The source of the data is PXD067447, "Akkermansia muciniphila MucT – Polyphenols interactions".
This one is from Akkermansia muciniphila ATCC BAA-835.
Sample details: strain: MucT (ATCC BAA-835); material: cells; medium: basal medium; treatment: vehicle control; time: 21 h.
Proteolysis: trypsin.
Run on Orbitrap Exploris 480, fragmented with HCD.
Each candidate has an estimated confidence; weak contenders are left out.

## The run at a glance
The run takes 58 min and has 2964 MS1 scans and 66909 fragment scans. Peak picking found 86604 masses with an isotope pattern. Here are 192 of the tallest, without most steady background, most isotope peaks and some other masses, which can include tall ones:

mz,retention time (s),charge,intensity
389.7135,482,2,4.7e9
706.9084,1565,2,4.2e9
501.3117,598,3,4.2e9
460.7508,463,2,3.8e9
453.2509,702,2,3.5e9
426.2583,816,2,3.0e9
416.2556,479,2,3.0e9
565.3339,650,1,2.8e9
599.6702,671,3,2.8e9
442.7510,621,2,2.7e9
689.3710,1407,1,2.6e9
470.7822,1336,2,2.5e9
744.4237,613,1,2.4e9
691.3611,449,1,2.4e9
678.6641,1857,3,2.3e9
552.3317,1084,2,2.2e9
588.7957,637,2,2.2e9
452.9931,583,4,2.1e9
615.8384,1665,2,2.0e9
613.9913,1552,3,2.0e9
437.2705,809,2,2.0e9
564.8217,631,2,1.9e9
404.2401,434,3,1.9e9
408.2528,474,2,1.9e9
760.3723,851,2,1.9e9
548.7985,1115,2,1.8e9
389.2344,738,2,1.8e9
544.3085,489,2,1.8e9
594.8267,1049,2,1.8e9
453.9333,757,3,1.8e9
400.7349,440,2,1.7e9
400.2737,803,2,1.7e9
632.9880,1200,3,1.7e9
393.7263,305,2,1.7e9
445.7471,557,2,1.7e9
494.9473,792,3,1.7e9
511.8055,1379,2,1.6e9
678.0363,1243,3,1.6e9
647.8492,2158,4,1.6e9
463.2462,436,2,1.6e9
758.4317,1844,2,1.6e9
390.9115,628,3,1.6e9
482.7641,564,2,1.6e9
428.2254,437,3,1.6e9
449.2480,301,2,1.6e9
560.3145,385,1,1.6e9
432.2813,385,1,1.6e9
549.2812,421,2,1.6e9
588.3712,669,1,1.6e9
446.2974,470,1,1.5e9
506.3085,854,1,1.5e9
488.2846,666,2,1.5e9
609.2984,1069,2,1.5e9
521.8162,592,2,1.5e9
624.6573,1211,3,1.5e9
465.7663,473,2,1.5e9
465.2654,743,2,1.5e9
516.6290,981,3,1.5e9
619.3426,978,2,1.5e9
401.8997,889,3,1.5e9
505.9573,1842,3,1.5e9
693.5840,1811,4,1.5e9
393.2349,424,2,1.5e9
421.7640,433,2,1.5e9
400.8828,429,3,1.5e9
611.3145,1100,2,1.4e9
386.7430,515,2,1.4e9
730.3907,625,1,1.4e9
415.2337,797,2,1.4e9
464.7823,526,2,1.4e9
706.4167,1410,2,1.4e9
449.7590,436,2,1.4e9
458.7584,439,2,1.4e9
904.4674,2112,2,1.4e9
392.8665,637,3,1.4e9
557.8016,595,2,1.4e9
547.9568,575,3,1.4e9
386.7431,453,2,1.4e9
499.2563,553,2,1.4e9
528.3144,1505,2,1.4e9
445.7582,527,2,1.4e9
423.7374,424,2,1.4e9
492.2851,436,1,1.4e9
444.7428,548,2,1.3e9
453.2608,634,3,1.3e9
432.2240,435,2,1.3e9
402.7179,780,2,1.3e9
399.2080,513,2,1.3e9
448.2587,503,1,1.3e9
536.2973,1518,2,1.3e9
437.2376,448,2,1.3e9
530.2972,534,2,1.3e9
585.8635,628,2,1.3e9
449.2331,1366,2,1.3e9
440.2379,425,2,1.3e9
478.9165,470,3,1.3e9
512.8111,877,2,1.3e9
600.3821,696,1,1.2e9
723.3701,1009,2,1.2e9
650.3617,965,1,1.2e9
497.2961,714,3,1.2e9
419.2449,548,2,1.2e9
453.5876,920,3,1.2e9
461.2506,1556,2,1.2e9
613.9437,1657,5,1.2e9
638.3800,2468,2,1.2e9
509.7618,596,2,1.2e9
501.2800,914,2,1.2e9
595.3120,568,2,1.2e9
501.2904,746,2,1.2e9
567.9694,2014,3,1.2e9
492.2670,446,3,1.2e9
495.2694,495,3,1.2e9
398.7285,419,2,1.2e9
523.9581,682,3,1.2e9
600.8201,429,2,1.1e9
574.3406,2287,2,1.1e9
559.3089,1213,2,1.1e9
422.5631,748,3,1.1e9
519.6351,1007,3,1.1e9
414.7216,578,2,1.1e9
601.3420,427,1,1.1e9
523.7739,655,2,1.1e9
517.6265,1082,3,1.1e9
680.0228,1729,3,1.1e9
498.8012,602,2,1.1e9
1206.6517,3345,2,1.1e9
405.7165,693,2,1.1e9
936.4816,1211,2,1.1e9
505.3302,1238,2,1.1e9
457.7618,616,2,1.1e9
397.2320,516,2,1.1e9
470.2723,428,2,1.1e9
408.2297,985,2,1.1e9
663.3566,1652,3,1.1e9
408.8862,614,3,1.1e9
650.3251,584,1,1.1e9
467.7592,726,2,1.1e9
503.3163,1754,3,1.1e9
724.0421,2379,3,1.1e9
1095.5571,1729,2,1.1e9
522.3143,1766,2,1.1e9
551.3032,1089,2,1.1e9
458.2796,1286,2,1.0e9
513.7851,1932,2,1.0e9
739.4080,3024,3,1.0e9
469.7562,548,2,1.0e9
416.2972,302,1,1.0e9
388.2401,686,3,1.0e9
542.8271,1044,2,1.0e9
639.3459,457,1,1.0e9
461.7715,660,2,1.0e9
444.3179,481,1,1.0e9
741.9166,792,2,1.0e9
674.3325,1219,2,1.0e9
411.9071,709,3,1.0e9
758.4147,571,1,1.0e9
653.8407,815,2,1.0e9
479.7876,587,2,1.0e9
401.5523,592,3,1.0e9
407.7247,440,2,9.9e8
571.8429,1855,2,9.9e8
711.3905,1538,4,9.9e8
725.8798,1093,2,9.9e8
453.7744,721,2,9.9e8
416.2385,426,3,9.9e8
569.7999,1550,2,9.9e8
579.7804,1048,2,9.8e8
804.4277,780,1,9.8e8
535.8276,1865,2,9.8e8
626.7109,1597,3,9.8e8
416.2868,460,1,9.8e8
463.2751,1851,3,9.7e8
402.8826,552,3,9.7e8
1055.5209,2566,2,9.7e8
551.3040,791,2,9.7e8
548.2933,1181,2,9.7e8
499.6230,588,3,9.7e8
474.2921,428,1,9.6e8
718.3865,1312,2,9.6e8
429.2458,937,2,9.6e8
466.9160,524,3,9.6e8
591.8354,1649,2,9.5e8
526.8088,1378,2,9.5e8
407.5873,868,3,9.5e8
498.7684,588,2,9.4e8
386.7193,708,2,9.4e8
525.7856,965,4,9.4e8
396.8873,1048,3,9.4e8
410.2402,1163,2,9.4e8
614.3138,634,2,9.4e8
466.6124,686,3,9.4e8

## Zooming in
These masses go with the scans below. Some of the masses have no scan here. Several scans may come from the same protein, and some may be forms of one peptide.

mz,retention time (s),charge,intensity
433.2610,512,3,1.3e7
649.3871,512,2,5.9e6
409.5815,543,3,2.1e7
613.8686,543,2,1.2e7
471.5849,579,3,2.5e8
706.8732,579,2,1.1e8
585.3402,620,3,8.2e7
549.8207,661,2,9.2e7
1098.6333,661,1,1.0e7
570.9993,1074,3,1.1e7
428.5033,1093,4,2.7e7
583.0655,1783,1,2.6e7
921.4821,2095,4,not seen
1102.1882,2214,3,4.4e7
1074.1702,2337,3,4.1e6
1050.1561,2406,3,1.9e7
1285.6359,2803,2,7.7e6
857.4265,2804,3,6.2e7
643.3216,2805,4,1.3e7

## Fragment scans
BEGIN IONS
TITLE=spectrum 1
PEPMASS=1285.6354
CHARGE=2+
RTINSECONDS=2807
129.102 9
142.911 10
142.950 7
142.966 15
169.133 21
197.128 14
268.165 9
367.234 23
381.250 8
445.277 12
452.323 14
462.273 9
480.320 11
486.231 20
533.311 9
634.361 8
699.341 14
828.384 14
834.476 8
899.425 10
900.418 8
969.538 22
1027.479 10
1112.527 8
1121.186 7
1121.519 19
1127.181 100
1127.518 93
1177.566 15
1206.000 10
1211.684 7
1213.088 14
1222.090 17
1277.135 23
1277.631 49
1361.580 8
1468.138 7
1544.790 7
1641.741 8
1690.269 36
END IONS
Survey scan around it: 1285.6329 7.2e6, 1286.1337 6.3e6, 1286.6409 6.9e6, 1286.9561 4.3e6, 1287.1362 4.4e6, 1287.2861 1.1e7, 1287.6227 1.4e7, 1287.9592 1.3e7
Assignment: KGQGDNVEAQMSDFTKSLTAMLAK
Confidence: strong
Fragment annotation: 129.102 y(1)-H2O; 462.273 y(4); 486.231 b(5); 533.311 y(5); 634.361 y(6); 699.341 b(7); 828.384 b(8); 834.476 y(8); 899.425 b(9); 1027.479 b(10)

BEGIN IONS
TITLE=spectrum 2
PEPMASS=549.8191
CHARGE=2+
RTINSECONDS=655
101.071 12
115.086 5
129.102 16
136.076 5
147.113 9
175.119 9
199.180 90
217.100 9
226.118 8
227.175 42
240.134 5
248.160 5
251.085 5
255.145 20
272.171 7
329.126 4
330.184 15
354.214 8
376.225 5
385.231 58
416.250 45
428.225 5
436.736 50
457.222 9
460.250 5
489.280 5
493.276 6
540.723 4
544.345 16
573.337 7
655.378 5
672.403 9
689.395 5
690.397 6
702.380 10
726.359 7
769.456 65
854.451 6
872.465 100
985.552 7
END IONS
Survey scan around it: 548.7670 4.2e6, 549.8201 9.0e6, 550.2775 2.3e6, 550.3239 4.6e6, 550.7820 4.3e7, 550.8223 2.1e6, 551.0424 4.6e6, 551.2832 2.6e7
Assignment: LICPQKPATK
Confidence: very strong
Fragment annotation: 101.071 Q immonium; 129.102 y(1)-H2O; 147.113 y(1); 199.180 a(2); 217.100 internal-IC; 226.118 internal-PQ; 227.175 b(2); 248.160 y(2); 329.126 internal-CPQ; 330.184 b(3); 354.214 internal-PQK; 376.225 y(7)-H2O^2+; 385.231 y(7)^2+; 416.250 y(4); 428.225 y(8)-NH3^2+; 436.736 y(8)^2+; 457.222 internal-CPQK; 493.276 y(9)^2+; 544.345 y(5); 655.378 y(6)-NH3; 672.403 y(6); 769.456 y(7); 854.451 y(8)-H2O; 872.465 y(8); 985.552 y(9)

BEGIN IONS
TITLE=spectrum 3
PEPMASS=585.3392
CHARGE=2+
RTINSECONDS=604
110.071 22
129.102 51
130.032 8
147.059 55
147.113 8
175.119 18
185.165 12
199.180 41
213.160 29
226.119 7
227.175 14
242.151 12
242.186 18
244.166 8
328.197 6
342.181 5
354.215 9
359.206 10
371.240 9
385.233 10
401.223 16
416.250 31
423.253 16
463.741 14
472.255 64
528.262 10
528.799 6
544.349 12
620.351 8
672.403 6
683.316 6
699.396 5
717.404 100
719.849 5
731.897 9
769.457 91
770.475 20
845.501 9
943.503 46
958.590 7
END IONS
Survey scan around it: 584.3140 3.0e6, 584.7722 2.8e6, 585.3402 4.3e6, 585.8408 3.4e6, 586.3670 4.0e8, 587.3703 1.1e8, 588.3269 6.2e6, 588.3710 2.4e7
Against scan 2, this peptide measures about 71.04 Da heavier. Recurring here: scan 2's b(2), y(1), y(4), y(5), y(6), y(7) and y(7)^2+. Moved by the same mass, divided by the ion's charge: scan 2's b(3) to 401.223, y(8) to 943.503, y(8)^2+ to 472.255, y(9)^2+ to 528.799.
Assignment: LIC[Propionamide]PQKPATK
Confidence: strong
Fragment annotation: 129.102 y(1)-H2O; 147.113 y(1); 199.180 a(2); 226.119 internal-PQ; 227.175 b(2); 354.215 internal-PQK; 385.233 y(7)^2+; 401.223 b(3); 416.250 y(4); 463.741 y(8)-NH3^2+; 472.255 y(8)^2+; 528.262 internal-C[Propionamide]PQK; 528.799 y(9)^2+; 544.349 y(5); 672.403 y(6); 769.457 y(7); 943.503 y(8)

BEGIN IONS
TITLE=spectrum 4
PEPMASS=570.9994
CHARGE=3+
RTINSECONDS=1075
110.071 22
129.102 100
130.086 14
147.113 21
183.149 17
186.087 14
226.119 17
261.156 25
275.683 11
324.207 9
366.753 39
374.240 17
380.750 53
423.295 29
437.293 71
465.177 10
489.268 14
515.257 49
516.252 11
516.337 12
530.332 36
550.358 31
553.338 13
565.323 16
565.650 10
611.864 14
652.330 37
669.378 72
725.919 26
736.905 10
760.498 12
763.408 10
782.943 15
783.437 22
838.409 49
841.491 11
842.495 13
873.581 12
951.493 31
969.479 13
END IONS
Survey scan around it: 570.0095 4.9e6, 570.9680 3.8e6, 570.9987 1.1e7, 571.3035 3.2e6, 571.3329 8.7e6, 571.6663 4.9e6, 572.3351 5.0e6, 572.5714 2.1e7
Assignment: HRKKPILWYDINK
Confidence: very strong
Fragment annotation: 110.071 H immonium; 129.102 y(1)-H2O; 130.086 y(1)-NH3; 147.113 y(1); 261.156 y(2); 275.683 b(4)^2+; 324.207 b(5)^2+; 374.240 y(3); 380.750 b(6)^2+; 437.293 b(7)^2+; 465.177 internal-WYD; 489.268 y(4); 530.332 b(8)^2+; 550.358 b(4); 565.323 precursor-NH3^3+; 611.864 b(9)^2+; 652.330 y(5); 669.378 b(10)^2+; 725.919 b(11)^2+; 760.498 b(6); 782.943 b(12)^2+; 838.409 y(6); 873.581 b(7); 951.493 y(7)

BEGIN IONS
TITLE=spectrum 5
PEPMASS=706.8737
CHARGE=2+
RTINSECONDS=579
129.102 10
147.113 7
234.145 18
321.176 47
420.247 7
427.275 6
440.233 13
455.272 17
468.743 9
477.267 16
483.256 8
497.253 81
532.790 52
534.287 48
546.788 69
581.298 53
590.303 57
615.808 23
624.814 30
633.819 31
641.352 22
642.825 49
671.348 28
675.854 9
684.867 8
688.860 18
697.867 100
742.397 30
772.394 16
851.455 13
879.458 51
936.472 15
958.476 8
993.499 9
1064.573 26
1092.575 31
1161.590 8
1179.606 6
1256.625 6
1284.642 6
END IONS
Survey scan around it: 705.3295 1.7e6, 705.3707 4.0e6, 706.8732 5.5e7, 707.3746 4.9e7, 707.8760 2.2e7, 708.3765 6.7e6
Assignment: RAQVWTHGGVSSK
Confidence: very strong
Fragment annotation: 129.102 y(1)-H2O; 147.113 y(1); 234.145 y(2); 321.176 y(3); 420.247 y(4); 427.275 a(4); 440.233 b(7)^2+; 455.272 b(4); 468.743 b(8)^2+; 477.267 y(5); 497.253 b(9)^2+; 534.287 y(6); 546.788 b(10)^2+; 581.298 b(11)-H2O^2+; 590.303 b(11)^2+; 624.814 b(12)-H2O^2+; 633.819 b(12)^2+; 641.352 b(5); 671.348 y(7); 697.867 precursor-H2O^2+; 742.397 b(6); 772.394 y(8); 879.458 b(7); 936.472 b(8); 958.476 y(9); 993.499 b(9); 1064.573 a(10); 1092.575 b(10); 1161.590 b(11)-H2O; 1179.606 b(11)

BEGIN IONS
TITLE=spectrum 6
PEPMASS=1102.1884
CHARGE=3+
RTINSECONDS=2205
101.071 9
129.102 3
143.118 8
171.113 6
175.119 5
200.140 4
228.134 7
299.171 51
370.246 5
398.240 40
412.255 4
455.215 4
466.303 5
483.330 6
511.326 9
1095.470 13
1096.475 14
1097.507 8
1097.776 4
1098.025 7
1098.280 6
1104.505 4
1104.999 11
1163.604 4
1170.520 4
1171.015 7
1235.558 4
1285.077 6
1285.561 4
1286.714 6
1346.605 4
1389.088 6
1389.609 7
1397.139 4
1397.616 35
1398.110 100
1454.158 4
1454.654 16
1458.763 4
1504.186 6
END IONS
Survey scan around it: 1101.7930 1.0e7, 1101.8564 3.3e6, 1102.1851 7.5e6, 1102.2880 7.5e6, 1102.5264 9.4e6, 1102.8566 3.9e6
Assignment: GIQVLPEVEMPGHN[Ammonia-loss]M[Oxidation]ALAASYPEFCCNTKR
Confidence: very weak
Fragment annotation: 101.071 Q immonium; 143.118 a(2); 171.113 b(2); 175.119 y(1); 200.140 internal-QV-CO; 228.134 internal-QV; 299.171 b(3); 370.246 a(4); 398.240 b(4); 455.215 internal-PEVE; 483.330 a(5); 511.326 b(5); 1096.475 y(20)-NH3^2+; 1097.507 y(9); 1104.505 b(21)^2+; 1104.999 y(20)^2+; 1170.520 y(21)^2+; 1171.015 y(21)^2+ isotope; 1389.088 y(25)-NH3^2+; 1397.616 y(25)^2+; 1398.110 y(25)^2+ isotope; 1454.158 y(26)^2+

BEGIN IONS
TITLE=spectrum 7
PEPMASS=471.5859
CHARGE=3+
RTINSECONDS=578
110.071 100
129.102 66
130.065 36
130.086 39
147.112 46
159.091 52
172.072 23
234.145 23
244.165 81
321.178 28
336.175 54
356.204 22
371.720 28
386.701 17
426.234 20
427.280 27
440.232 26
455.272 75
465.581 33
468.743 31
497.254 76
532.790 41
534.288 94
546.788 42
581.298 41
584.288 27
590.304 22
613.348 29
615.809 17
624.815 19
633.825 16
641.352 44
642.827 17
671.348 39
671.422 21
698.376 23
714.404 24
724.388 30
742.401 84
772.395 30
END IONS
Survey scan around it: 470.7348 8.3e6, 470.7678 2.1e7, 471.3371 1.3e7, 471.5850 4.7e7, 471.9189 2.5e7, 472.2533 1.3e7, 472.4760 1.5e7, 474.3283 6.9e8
The same neutral mass as scan 5, in a different charge state and at about the same time. Shared peaks include scan 5's b(11)^2+, b(12)^2+, y(1), y(2), y(3), y(6), y(7) and y(8).
Assignment: RAQVWTHGGVSSK
Confidence: very strong
Fragment annotation: 110.071 H immonium; 129.102 y(1)-H2O; 130.086 y(1)-NH3; 147.112 y(1); 159.091 W immonium; 234.145 y(2); 321.178 y(3); 336.175 y(7)^2+; 356.204 b(3); 386.701 y(8)^2+; 427.280 a(4); 440.232 b(7)^2+; 455.272 b(4); 465.581 precursor-H2O^3+; 468.743 b(8)^2+; 497.254 b(9)^2+; 534.288 y(6); 546.788 b(10)^2+; 581.298 b(11)-H2O^2+; 590.304 b(11)^2+; 624.815 b(12)-H2O^2+; 633.825 b(12)^2+; 641.352 b(5); 671.348 y(7); 714.404 a(6); 724.388 b(6)-H2O; 742.401 b(6); 772.395 y(8)

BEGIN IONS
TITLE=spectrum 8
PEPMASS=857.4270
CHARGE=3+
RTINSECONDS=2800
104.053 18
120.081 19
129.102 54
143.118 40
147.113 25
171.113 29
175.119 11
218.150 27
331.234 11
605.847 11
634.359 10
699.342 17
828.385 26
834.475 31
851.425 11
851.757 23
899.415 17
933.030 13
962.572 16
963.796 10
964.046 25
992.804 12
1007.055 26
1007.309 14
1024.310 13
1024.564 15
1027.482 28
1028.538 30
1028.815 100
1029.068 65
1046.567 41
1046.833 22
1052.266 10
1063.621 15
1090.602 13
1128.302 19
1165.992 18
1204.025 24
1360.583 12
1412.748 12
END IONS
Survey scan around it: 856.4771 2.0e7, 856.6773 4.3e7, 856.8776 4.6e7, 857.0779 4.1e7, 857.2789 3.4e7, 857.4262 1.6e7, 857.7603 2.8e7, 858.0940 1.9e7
The same neutral mass as scan 1, in a different charge state and at about the same time. Recurring here: that scan's b(7), b(8), b(9), b(10), y(6) and y(8).
Assignment: KGQGDNVEAQMSDFTKSLTAMLAK
Confidence: very strong
Fragment annotation: 104.053 M immonium; 120.081 F immonium; 129.102 y(1)-H2O; 147.113 y(1); 218.150 y(2); 331.234 y(3); 605.847 y(11)^2+; 634.359 y(6); 699.342 b(7); 828.385 b(8); 834.475 y(8); 851.425 precursor-H2O^3+; 851.757 precursor-NH3^3+; 899.415 b(9); 962.572 y(9); 1027.482 b(10); 1063.621 y(10); 1360.583 b(13); 1412.748 y(13)

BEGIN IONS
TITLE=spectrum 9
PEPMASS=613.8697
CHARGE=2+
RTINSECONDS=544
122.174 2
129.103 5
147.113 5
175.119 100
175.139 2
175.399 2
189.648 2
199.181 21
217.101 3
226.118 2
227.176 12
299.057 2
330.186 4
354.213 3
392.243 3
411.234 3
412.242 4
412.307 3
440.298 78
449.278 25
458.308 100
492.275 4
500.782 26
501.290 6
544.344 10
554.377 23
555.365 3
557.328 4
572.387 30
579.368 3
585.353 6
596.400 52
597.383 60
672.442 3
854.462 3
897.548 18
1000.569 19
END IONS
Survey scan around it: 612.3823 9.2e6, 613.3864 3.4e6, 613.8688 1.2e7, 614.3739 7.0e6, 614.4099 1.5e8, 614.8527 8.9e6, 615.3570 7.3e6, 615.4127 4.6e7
Relative to scan 2, this peptide measures about 128.10 Da heavier. The peaks in common include that scan's b(2), b(3) and y(1). Moved by the same mass, divided by the ion's charge: that scan's y(4) to 544.344 (y(5) here), y(5) to 672.442 (y(6) here), y(7) to 897.548 (y(8) here), y(7)^2+ to 449.278 (y(8)^2+ here), y(8) to 1000.569 (y(9) here).
Assignment: LICPQKPATKK
Confidence: very strong
Fragment annotation: 129.103 y(1)-H2O; 147.113 y(1); 199.181 a(2); 227.176 b(2); 330.186 b(3); 354.213 internal-PQK; 392.243 y(7)-NH3^2+; 449.278 y(8)^2+; 492.275 y(9)-NH3^2+; 500.782 y(9)^2+; 544.344 y(5); 557.328 y(10)^2+; 672.442 y(6); 897.548 y(8); 1000.569 y(9)

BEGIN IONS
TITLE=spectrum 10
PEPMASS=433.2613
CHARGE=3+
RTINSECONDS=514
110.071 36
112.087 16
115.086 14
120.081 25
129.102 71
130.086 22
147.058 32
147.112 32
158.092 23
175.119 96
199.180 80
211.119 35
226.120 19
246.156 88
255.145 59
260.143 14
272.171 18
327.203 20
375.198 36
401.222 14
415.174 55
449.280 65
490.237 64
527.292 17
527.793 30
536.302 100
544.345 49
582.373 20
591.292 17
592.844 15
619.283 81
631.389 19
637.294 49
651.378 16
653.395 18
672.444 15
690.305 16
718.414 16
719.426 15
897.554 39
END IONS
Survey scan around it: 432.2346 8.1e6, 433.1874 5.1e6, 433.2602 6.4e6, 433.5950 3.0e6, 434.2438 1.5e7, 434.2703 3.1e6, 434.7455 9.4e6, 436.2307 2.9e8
Against scan 9, this peptide measures about 71.04 Da heavier. The peaks in common include that scan's y(1), y(5), y(6), y(8) and y(8)^2+. Moved by the same mass, divided by the ion's charge: scan 9's b(3) to 401.222, y(9)^2+ to 536.302, y(10)^2+ to 592.844.
Assignment: LIC[Propionamide]PQKPATKK
Confidence: strong
Fragment annotation: 129.102 y(1)-H2O; 130.086 y(1)-NH3; 147.112 y(1); 199.180 a(2); 401.222 b(3); 449.280 y(8)^2+; 527.292 y(9)-H2O^2+; 527.793 y(9)-NH3^2+; 536.302 y(9)^2+; 544.345 y(5); 592.844 y(10)^2+; 672.444 y(6); 897.554 y(8)

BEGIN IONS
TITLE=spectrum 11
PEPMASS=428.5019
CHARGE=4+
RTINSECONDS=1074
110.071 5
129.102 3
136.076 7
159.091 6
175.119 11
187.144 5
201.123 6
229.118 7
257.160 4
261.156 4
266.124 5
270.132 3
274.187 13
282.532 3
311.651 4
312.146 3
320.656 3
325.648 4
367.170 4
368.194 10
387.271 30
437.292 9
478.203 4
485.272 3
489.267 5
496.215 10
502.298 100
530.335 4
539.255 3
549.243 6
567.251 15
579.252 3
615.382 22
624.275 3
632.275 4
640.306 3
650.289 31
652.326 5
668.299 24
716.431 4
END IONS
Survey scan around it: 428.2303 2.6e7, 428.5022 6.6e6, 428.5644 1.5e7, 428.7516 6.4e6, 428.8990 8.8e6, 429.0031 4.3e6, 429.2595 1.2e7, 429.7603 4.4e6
Same neutral mass as scan 4, in a different charge state and at about the same time. Recurring here: scan 4's b(7)^2+, b(8)^2+, y(2), y(4) and y(5).
Assignment: HRKKPILWYDINK
Confidence: strong
Fragment annotation: 110.071 H immonium; 129.102 y(1)-H2O; 136.076 Y immonium; 159.091 W immonium; 261.156 y(2); 437.292 b(7)^2+; 489.267 y(4); 530.335 b(8)^2+; 652.326 y(5)
Probable second peptide in the scan: AGHTEATIDLVR (3+), giving 175.119 y(1); 266.124 b(3); 274.187 y(2); 367.170 b(4); 387.271 y(3); 496.215 b(5); 502.298 y(4); 567.251 b(6); 615.382 y(5); 668.299 b(7); 716.431 y(6)

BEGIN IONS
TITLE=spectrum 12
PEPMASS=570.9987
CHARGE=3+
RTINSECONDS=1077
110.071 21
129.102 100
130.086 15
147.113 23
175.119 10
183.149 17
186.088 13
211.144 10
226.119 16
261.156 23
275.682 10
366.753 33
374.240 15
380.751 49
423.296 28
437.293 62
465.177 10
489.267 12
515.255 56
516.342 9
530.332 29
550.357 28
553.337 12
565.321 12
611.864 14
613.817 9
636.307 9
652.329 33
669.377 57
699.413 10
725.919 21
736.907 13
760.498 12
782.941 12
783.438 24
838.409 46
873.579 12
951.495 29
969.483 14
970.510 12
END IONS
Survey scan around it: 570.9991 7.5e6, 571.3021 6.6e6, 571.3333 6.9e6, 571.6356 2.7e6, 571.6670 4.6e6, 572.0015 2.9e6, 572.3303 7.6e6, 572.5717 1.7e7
Same precursor as scan 4 and at about the same time. The peaks in common include that scan's b(12)^2+, y(1), y(2), y(3), y(4), y(5), y(6) and y(7).
Assignment: HRKKPILWYDINK
Confidence: very strong
Fragment annotation: 110.071 H immonium; 129.102 y(1)-H2O; 130.086 y(1)-NH3; 147.113 y(1); 183.149 internal-PI-CO; 211.144 internal-PI; 261.156 y(2); 275.682 b(4)^2+; 374.240 y(3); 380.751 b(6)^2+; 437.293 b(7)^2+; 465.177 internal-WYD; 489.267 y(4); 530.332 b(8)^2+; 550.357 b(4); 565.321 precursor-NH3^3+; 611.864 b(9)^2+; 652.329 y(5); 669.377 b(10)^2+; 725.919 b(11)^2+; 760.498 b(6); 782.941 b(12)^2+; 838.409 y(6); 873.579 b(7); 951.495 y(7)

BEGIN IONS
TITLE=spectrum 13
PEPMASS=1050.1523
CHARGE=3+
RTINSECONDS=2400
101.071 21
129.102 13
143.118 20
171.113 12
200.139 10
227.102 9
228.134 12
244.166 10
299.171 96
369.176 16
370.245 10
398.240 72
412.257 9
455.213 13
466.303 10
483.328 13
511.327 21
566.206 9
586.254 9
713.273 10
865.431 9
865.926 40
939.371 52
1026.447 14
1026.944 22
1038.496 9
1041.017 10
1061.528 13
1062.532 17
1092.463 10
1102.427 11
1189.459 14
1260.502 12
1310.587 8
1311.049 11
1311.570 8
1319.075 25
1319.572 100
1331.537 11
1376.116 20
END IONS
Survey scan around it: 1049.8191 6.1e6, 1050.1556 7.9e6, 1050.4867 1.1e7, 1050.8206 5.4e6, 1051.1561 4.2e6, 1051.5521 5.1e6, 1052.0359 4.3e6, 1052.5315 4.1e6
Assignment: GIQVLPEVEMPGHNM[Oxidation]ALAASYPEFCCN[Ammonia-loss]TK
Confidence: very weak
Other contenders: GIQVLPEVEMPGHN[Ammonia-loss]M[Oxidation]ALAASYPEFCCNTK (very weak)
Fragment annotation, taking the likeliest candidate: 101.071 Q immonium; 129.102 y(1)-H2O; 143.118 a(2); 171.113 b(2); 200.139 internal-QV-CO; 227.102 internal-PE; 228.134 internal-QV; 299.171 b(3); 370.245 a(4); 398.240 b(4); 455.213 internal-PEVE; 483.328 a(5); 511.327 b(5); 586.254 internal-PEVEM; 1026.944 y(19)^2+; 1092.463 y(20)^2+; 1310.587 y(24)-H2O^2+; 1311.049 y(24)-NH3^2+; 1319.572 y(24)^2+; 1376.116 y(25)^2+

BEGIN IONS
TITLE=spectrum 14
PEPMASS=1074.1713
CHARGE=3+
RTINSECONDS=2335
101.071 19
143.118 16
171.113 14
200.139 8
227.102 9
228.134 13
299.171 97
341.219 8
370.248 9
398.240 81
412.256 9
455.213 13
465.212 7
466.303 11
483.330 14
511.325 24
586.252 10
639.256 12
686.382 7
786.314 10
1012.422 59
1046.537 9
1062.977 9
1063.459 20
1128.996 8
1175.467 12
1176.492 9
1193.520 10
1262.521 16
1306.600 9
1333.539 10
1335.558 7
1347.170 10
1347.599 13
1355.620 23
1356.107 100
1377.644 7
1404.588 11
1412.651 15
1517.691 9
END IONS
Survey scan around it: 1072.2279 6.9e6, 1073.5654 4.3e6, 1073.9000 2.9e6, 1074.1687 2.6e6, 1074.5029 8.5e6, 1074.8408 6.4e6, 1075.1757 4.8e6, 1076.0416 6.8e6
Assignment: GIQVLPEVEMPGHNMALAASYPEFC[Propionamide]CNTK
Confidence: strong
Fragment annotation: 101.071 Q immonium; 143.118 a(2); 171.113 b(2); 200.139 internal-QV-CO; 227.102 internal-PE; 228.134 internal-QV; 299.171 b(3); 341.219 internal-IQV; 398.240 b(4); 455.213 internal-PEVE; 465.212 y(4); 483.330 a(5); 511.325 b(5); 586.252 internal-PEVEM; 639.256 y(5); 786.314 y(6); 1012.422 y(8); 1062.977 y(19)^2+; 1175.467 y(9); 1262.521 y(10); 1333.539 y(11); 1404.588 y(12); 1517.691 y(13)

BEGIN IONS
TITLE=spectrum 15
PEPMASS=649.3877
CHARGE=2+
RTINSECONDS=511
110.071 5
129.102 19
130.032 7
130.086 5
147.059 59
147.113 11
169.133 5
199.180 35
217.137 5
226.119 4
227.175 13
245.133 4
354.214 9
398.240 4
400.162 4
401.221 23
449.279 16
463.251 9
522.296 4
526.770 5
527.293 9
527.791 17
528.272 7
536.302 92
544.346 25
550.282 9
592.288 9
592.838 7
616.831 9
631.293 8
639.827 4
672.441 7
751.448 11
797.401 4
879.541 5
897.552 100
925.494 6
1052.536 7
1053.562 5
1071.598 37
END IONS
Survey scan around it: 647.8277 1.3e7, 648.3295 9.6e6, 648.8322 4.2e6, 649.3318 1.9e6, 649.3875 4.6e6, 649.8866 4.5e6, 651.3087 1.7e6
The same neutral mass as scan 10, at another charge and at about the same time. Shared peaks include that scan's b(3), y(1), y(5), y(6), y(8), y(8)^2+, y(9)^2+ and y(10)^2+.
Assignment: LIC[Propionamide]PQKPATKK
Confidence: strong
Fragment annotation: 129.102 y(1)-H2O; 130.086 y(1)-NH3; 147.113 y(1); 199.180 a(2); 226.119 internal-PQ; 227.175 b(2); 354.214 internal-PQK; 398.240 internal-KPAT; 400.162 internal-C[Propionamide]PQ; 401.221 b(3); 449.279 y(8)^2+; 527.293 y(9)-H2O^2+; 527.791 y(9)-NH3^2+; 536.302 y(9)^2+; 544.346 y(5); 592.838 y(10)^2+; 672.441 y(6); 879.541 y(8)-H2O; 897.552 y(8); 1071.598 y(9)

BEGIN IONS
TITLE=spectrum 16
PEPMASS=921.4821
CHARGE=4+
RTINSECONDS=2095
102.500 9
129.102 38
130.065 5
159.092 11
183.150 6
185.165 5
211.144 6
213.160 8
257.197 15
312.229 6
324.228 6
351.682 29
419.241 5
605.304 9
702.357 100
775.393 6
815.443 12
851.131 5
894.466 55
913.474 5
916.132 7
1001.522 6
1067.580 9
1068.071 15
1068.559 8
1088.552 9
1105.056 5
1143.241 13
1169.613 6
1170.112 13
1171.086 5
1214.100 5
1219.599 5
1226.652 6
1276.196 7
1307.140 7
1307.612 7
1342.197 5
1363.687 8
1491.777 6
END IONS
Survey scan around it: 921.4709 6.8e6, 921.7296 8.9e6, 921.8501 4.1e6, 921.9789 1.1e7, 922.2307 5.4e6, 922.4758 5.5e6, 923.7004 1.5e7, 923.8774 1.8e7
Assignment: KKPILWYDINKSYYHKGETVMSWLPGEFPR
Confidence: strong
Fragment annotation: 129.102 b(2)^2+; 159.092 W immonium; 183.150 internal-PI-CO; 211.144 internal-PI; 257.197 b(2); 324.228 internal-PIL; 351.682 y(6)^2+; 419.241 y(3); 605.304 y(5); 702.357 y(6); 815.443 y(7); 1001.522 y(8); 1068.071 b(17)^2+; 1088.552 y(9); 1219.599 y(10)

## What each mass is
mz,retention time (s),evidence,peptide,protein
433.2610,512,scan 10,LIC[Propionamide]PQKPATKK,beta-N-acetylhexosaminidase (B2UQX3)
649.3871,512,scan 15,LIC[Propionamide]PQKPATKK,beta-N-acetylhexosaminidase (B2UQX3)
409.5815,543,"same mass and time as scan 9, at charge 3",LICPQKPATKK,beta-N-acetylhexosaminidase (B2UQX3)
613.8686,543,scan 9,LICPQKPATKK,beta-N-acetylhexosaminidase (B2UQX3)
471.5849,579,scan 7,RAQVWTHGGVSSK,beta-N-acetylhexosaminidase (B2UQX3)
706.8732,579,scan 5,RAQVWTHGGVSSK,beta-N-acetylhexosaminidase (B2UQX3)
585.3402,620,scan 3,LIC[Propionamide]PQKPATK,beta-N-acetylhexosaminidase (B2UQX3)
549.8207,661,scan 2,LICPQKPATK,beta-N-acetylhexosaminidase (B2UQX3)
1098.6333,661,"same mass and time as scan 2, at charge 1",LICPQKPATK,beta-N-acetylhexosaminidase (B2UQX3)
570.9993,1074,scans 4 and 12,HRKKPILWYDINK,beta-N-acetylhexosaminidase (B2UQX3)
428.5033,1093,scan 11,HRKKPILWYDINK,beta-N-acetylhexosaminidase (B2UQX3)
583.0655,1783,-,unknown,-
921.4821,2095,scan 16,KKPILWYDINKSYYHKGETVMSWLPGEFPR,beta-N-acetylhexosaminidase (B2UQX3)
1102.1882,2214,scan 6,GIQVLPEVEMPGHN[Ammonia-loss]M[Oxidation]ALAASYPEFCCNTKR (only a guess),"beta-N-acetylhexosaminidase (B2UQX3), if the peptide is right"
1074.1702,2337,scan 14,GIQVLPEVEMPGHNMALAASYPEFC[Propionamide]CNTK,beta-N-acetylhexosaminidase (B2UQX3)
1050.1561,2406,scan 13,GIQVLPEVEMPGHNM[Oxidation]ALAASYPEFCCN[Ammonia-loss]TK (only a guess),"beta-N-acetylhexosaminidase (B2UQX3), if the peptide is right"
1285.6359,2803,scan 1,KGQGDNVEAQMSDFTKSLTAMLAK,beta-N-acetylhexosaminidase (B2UQX3)
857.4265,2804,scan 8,KGQGDNVEAQMSDFTKSLTAMLAK,beta-N-acetylhexosaminidase (B2UQX3)
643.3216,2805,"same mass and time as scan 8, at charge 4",KGQGDNVEAQMSDFTKSLTAMLAK,beta-N-acetylhexosaminidase (B2UQX3)

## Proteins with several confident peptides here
- Scans 1, 2, 3, 4, 5, 7, 8, 9, 10, 11, 12, 14, 15 and 16: 7 peptides of beta-N-acetylhexosaminidase (Amuc_1032, B2UQX3). These scans cover residues 203-255 and 298-353 of its 518 residues. Scans 6 and 13 may belong here too.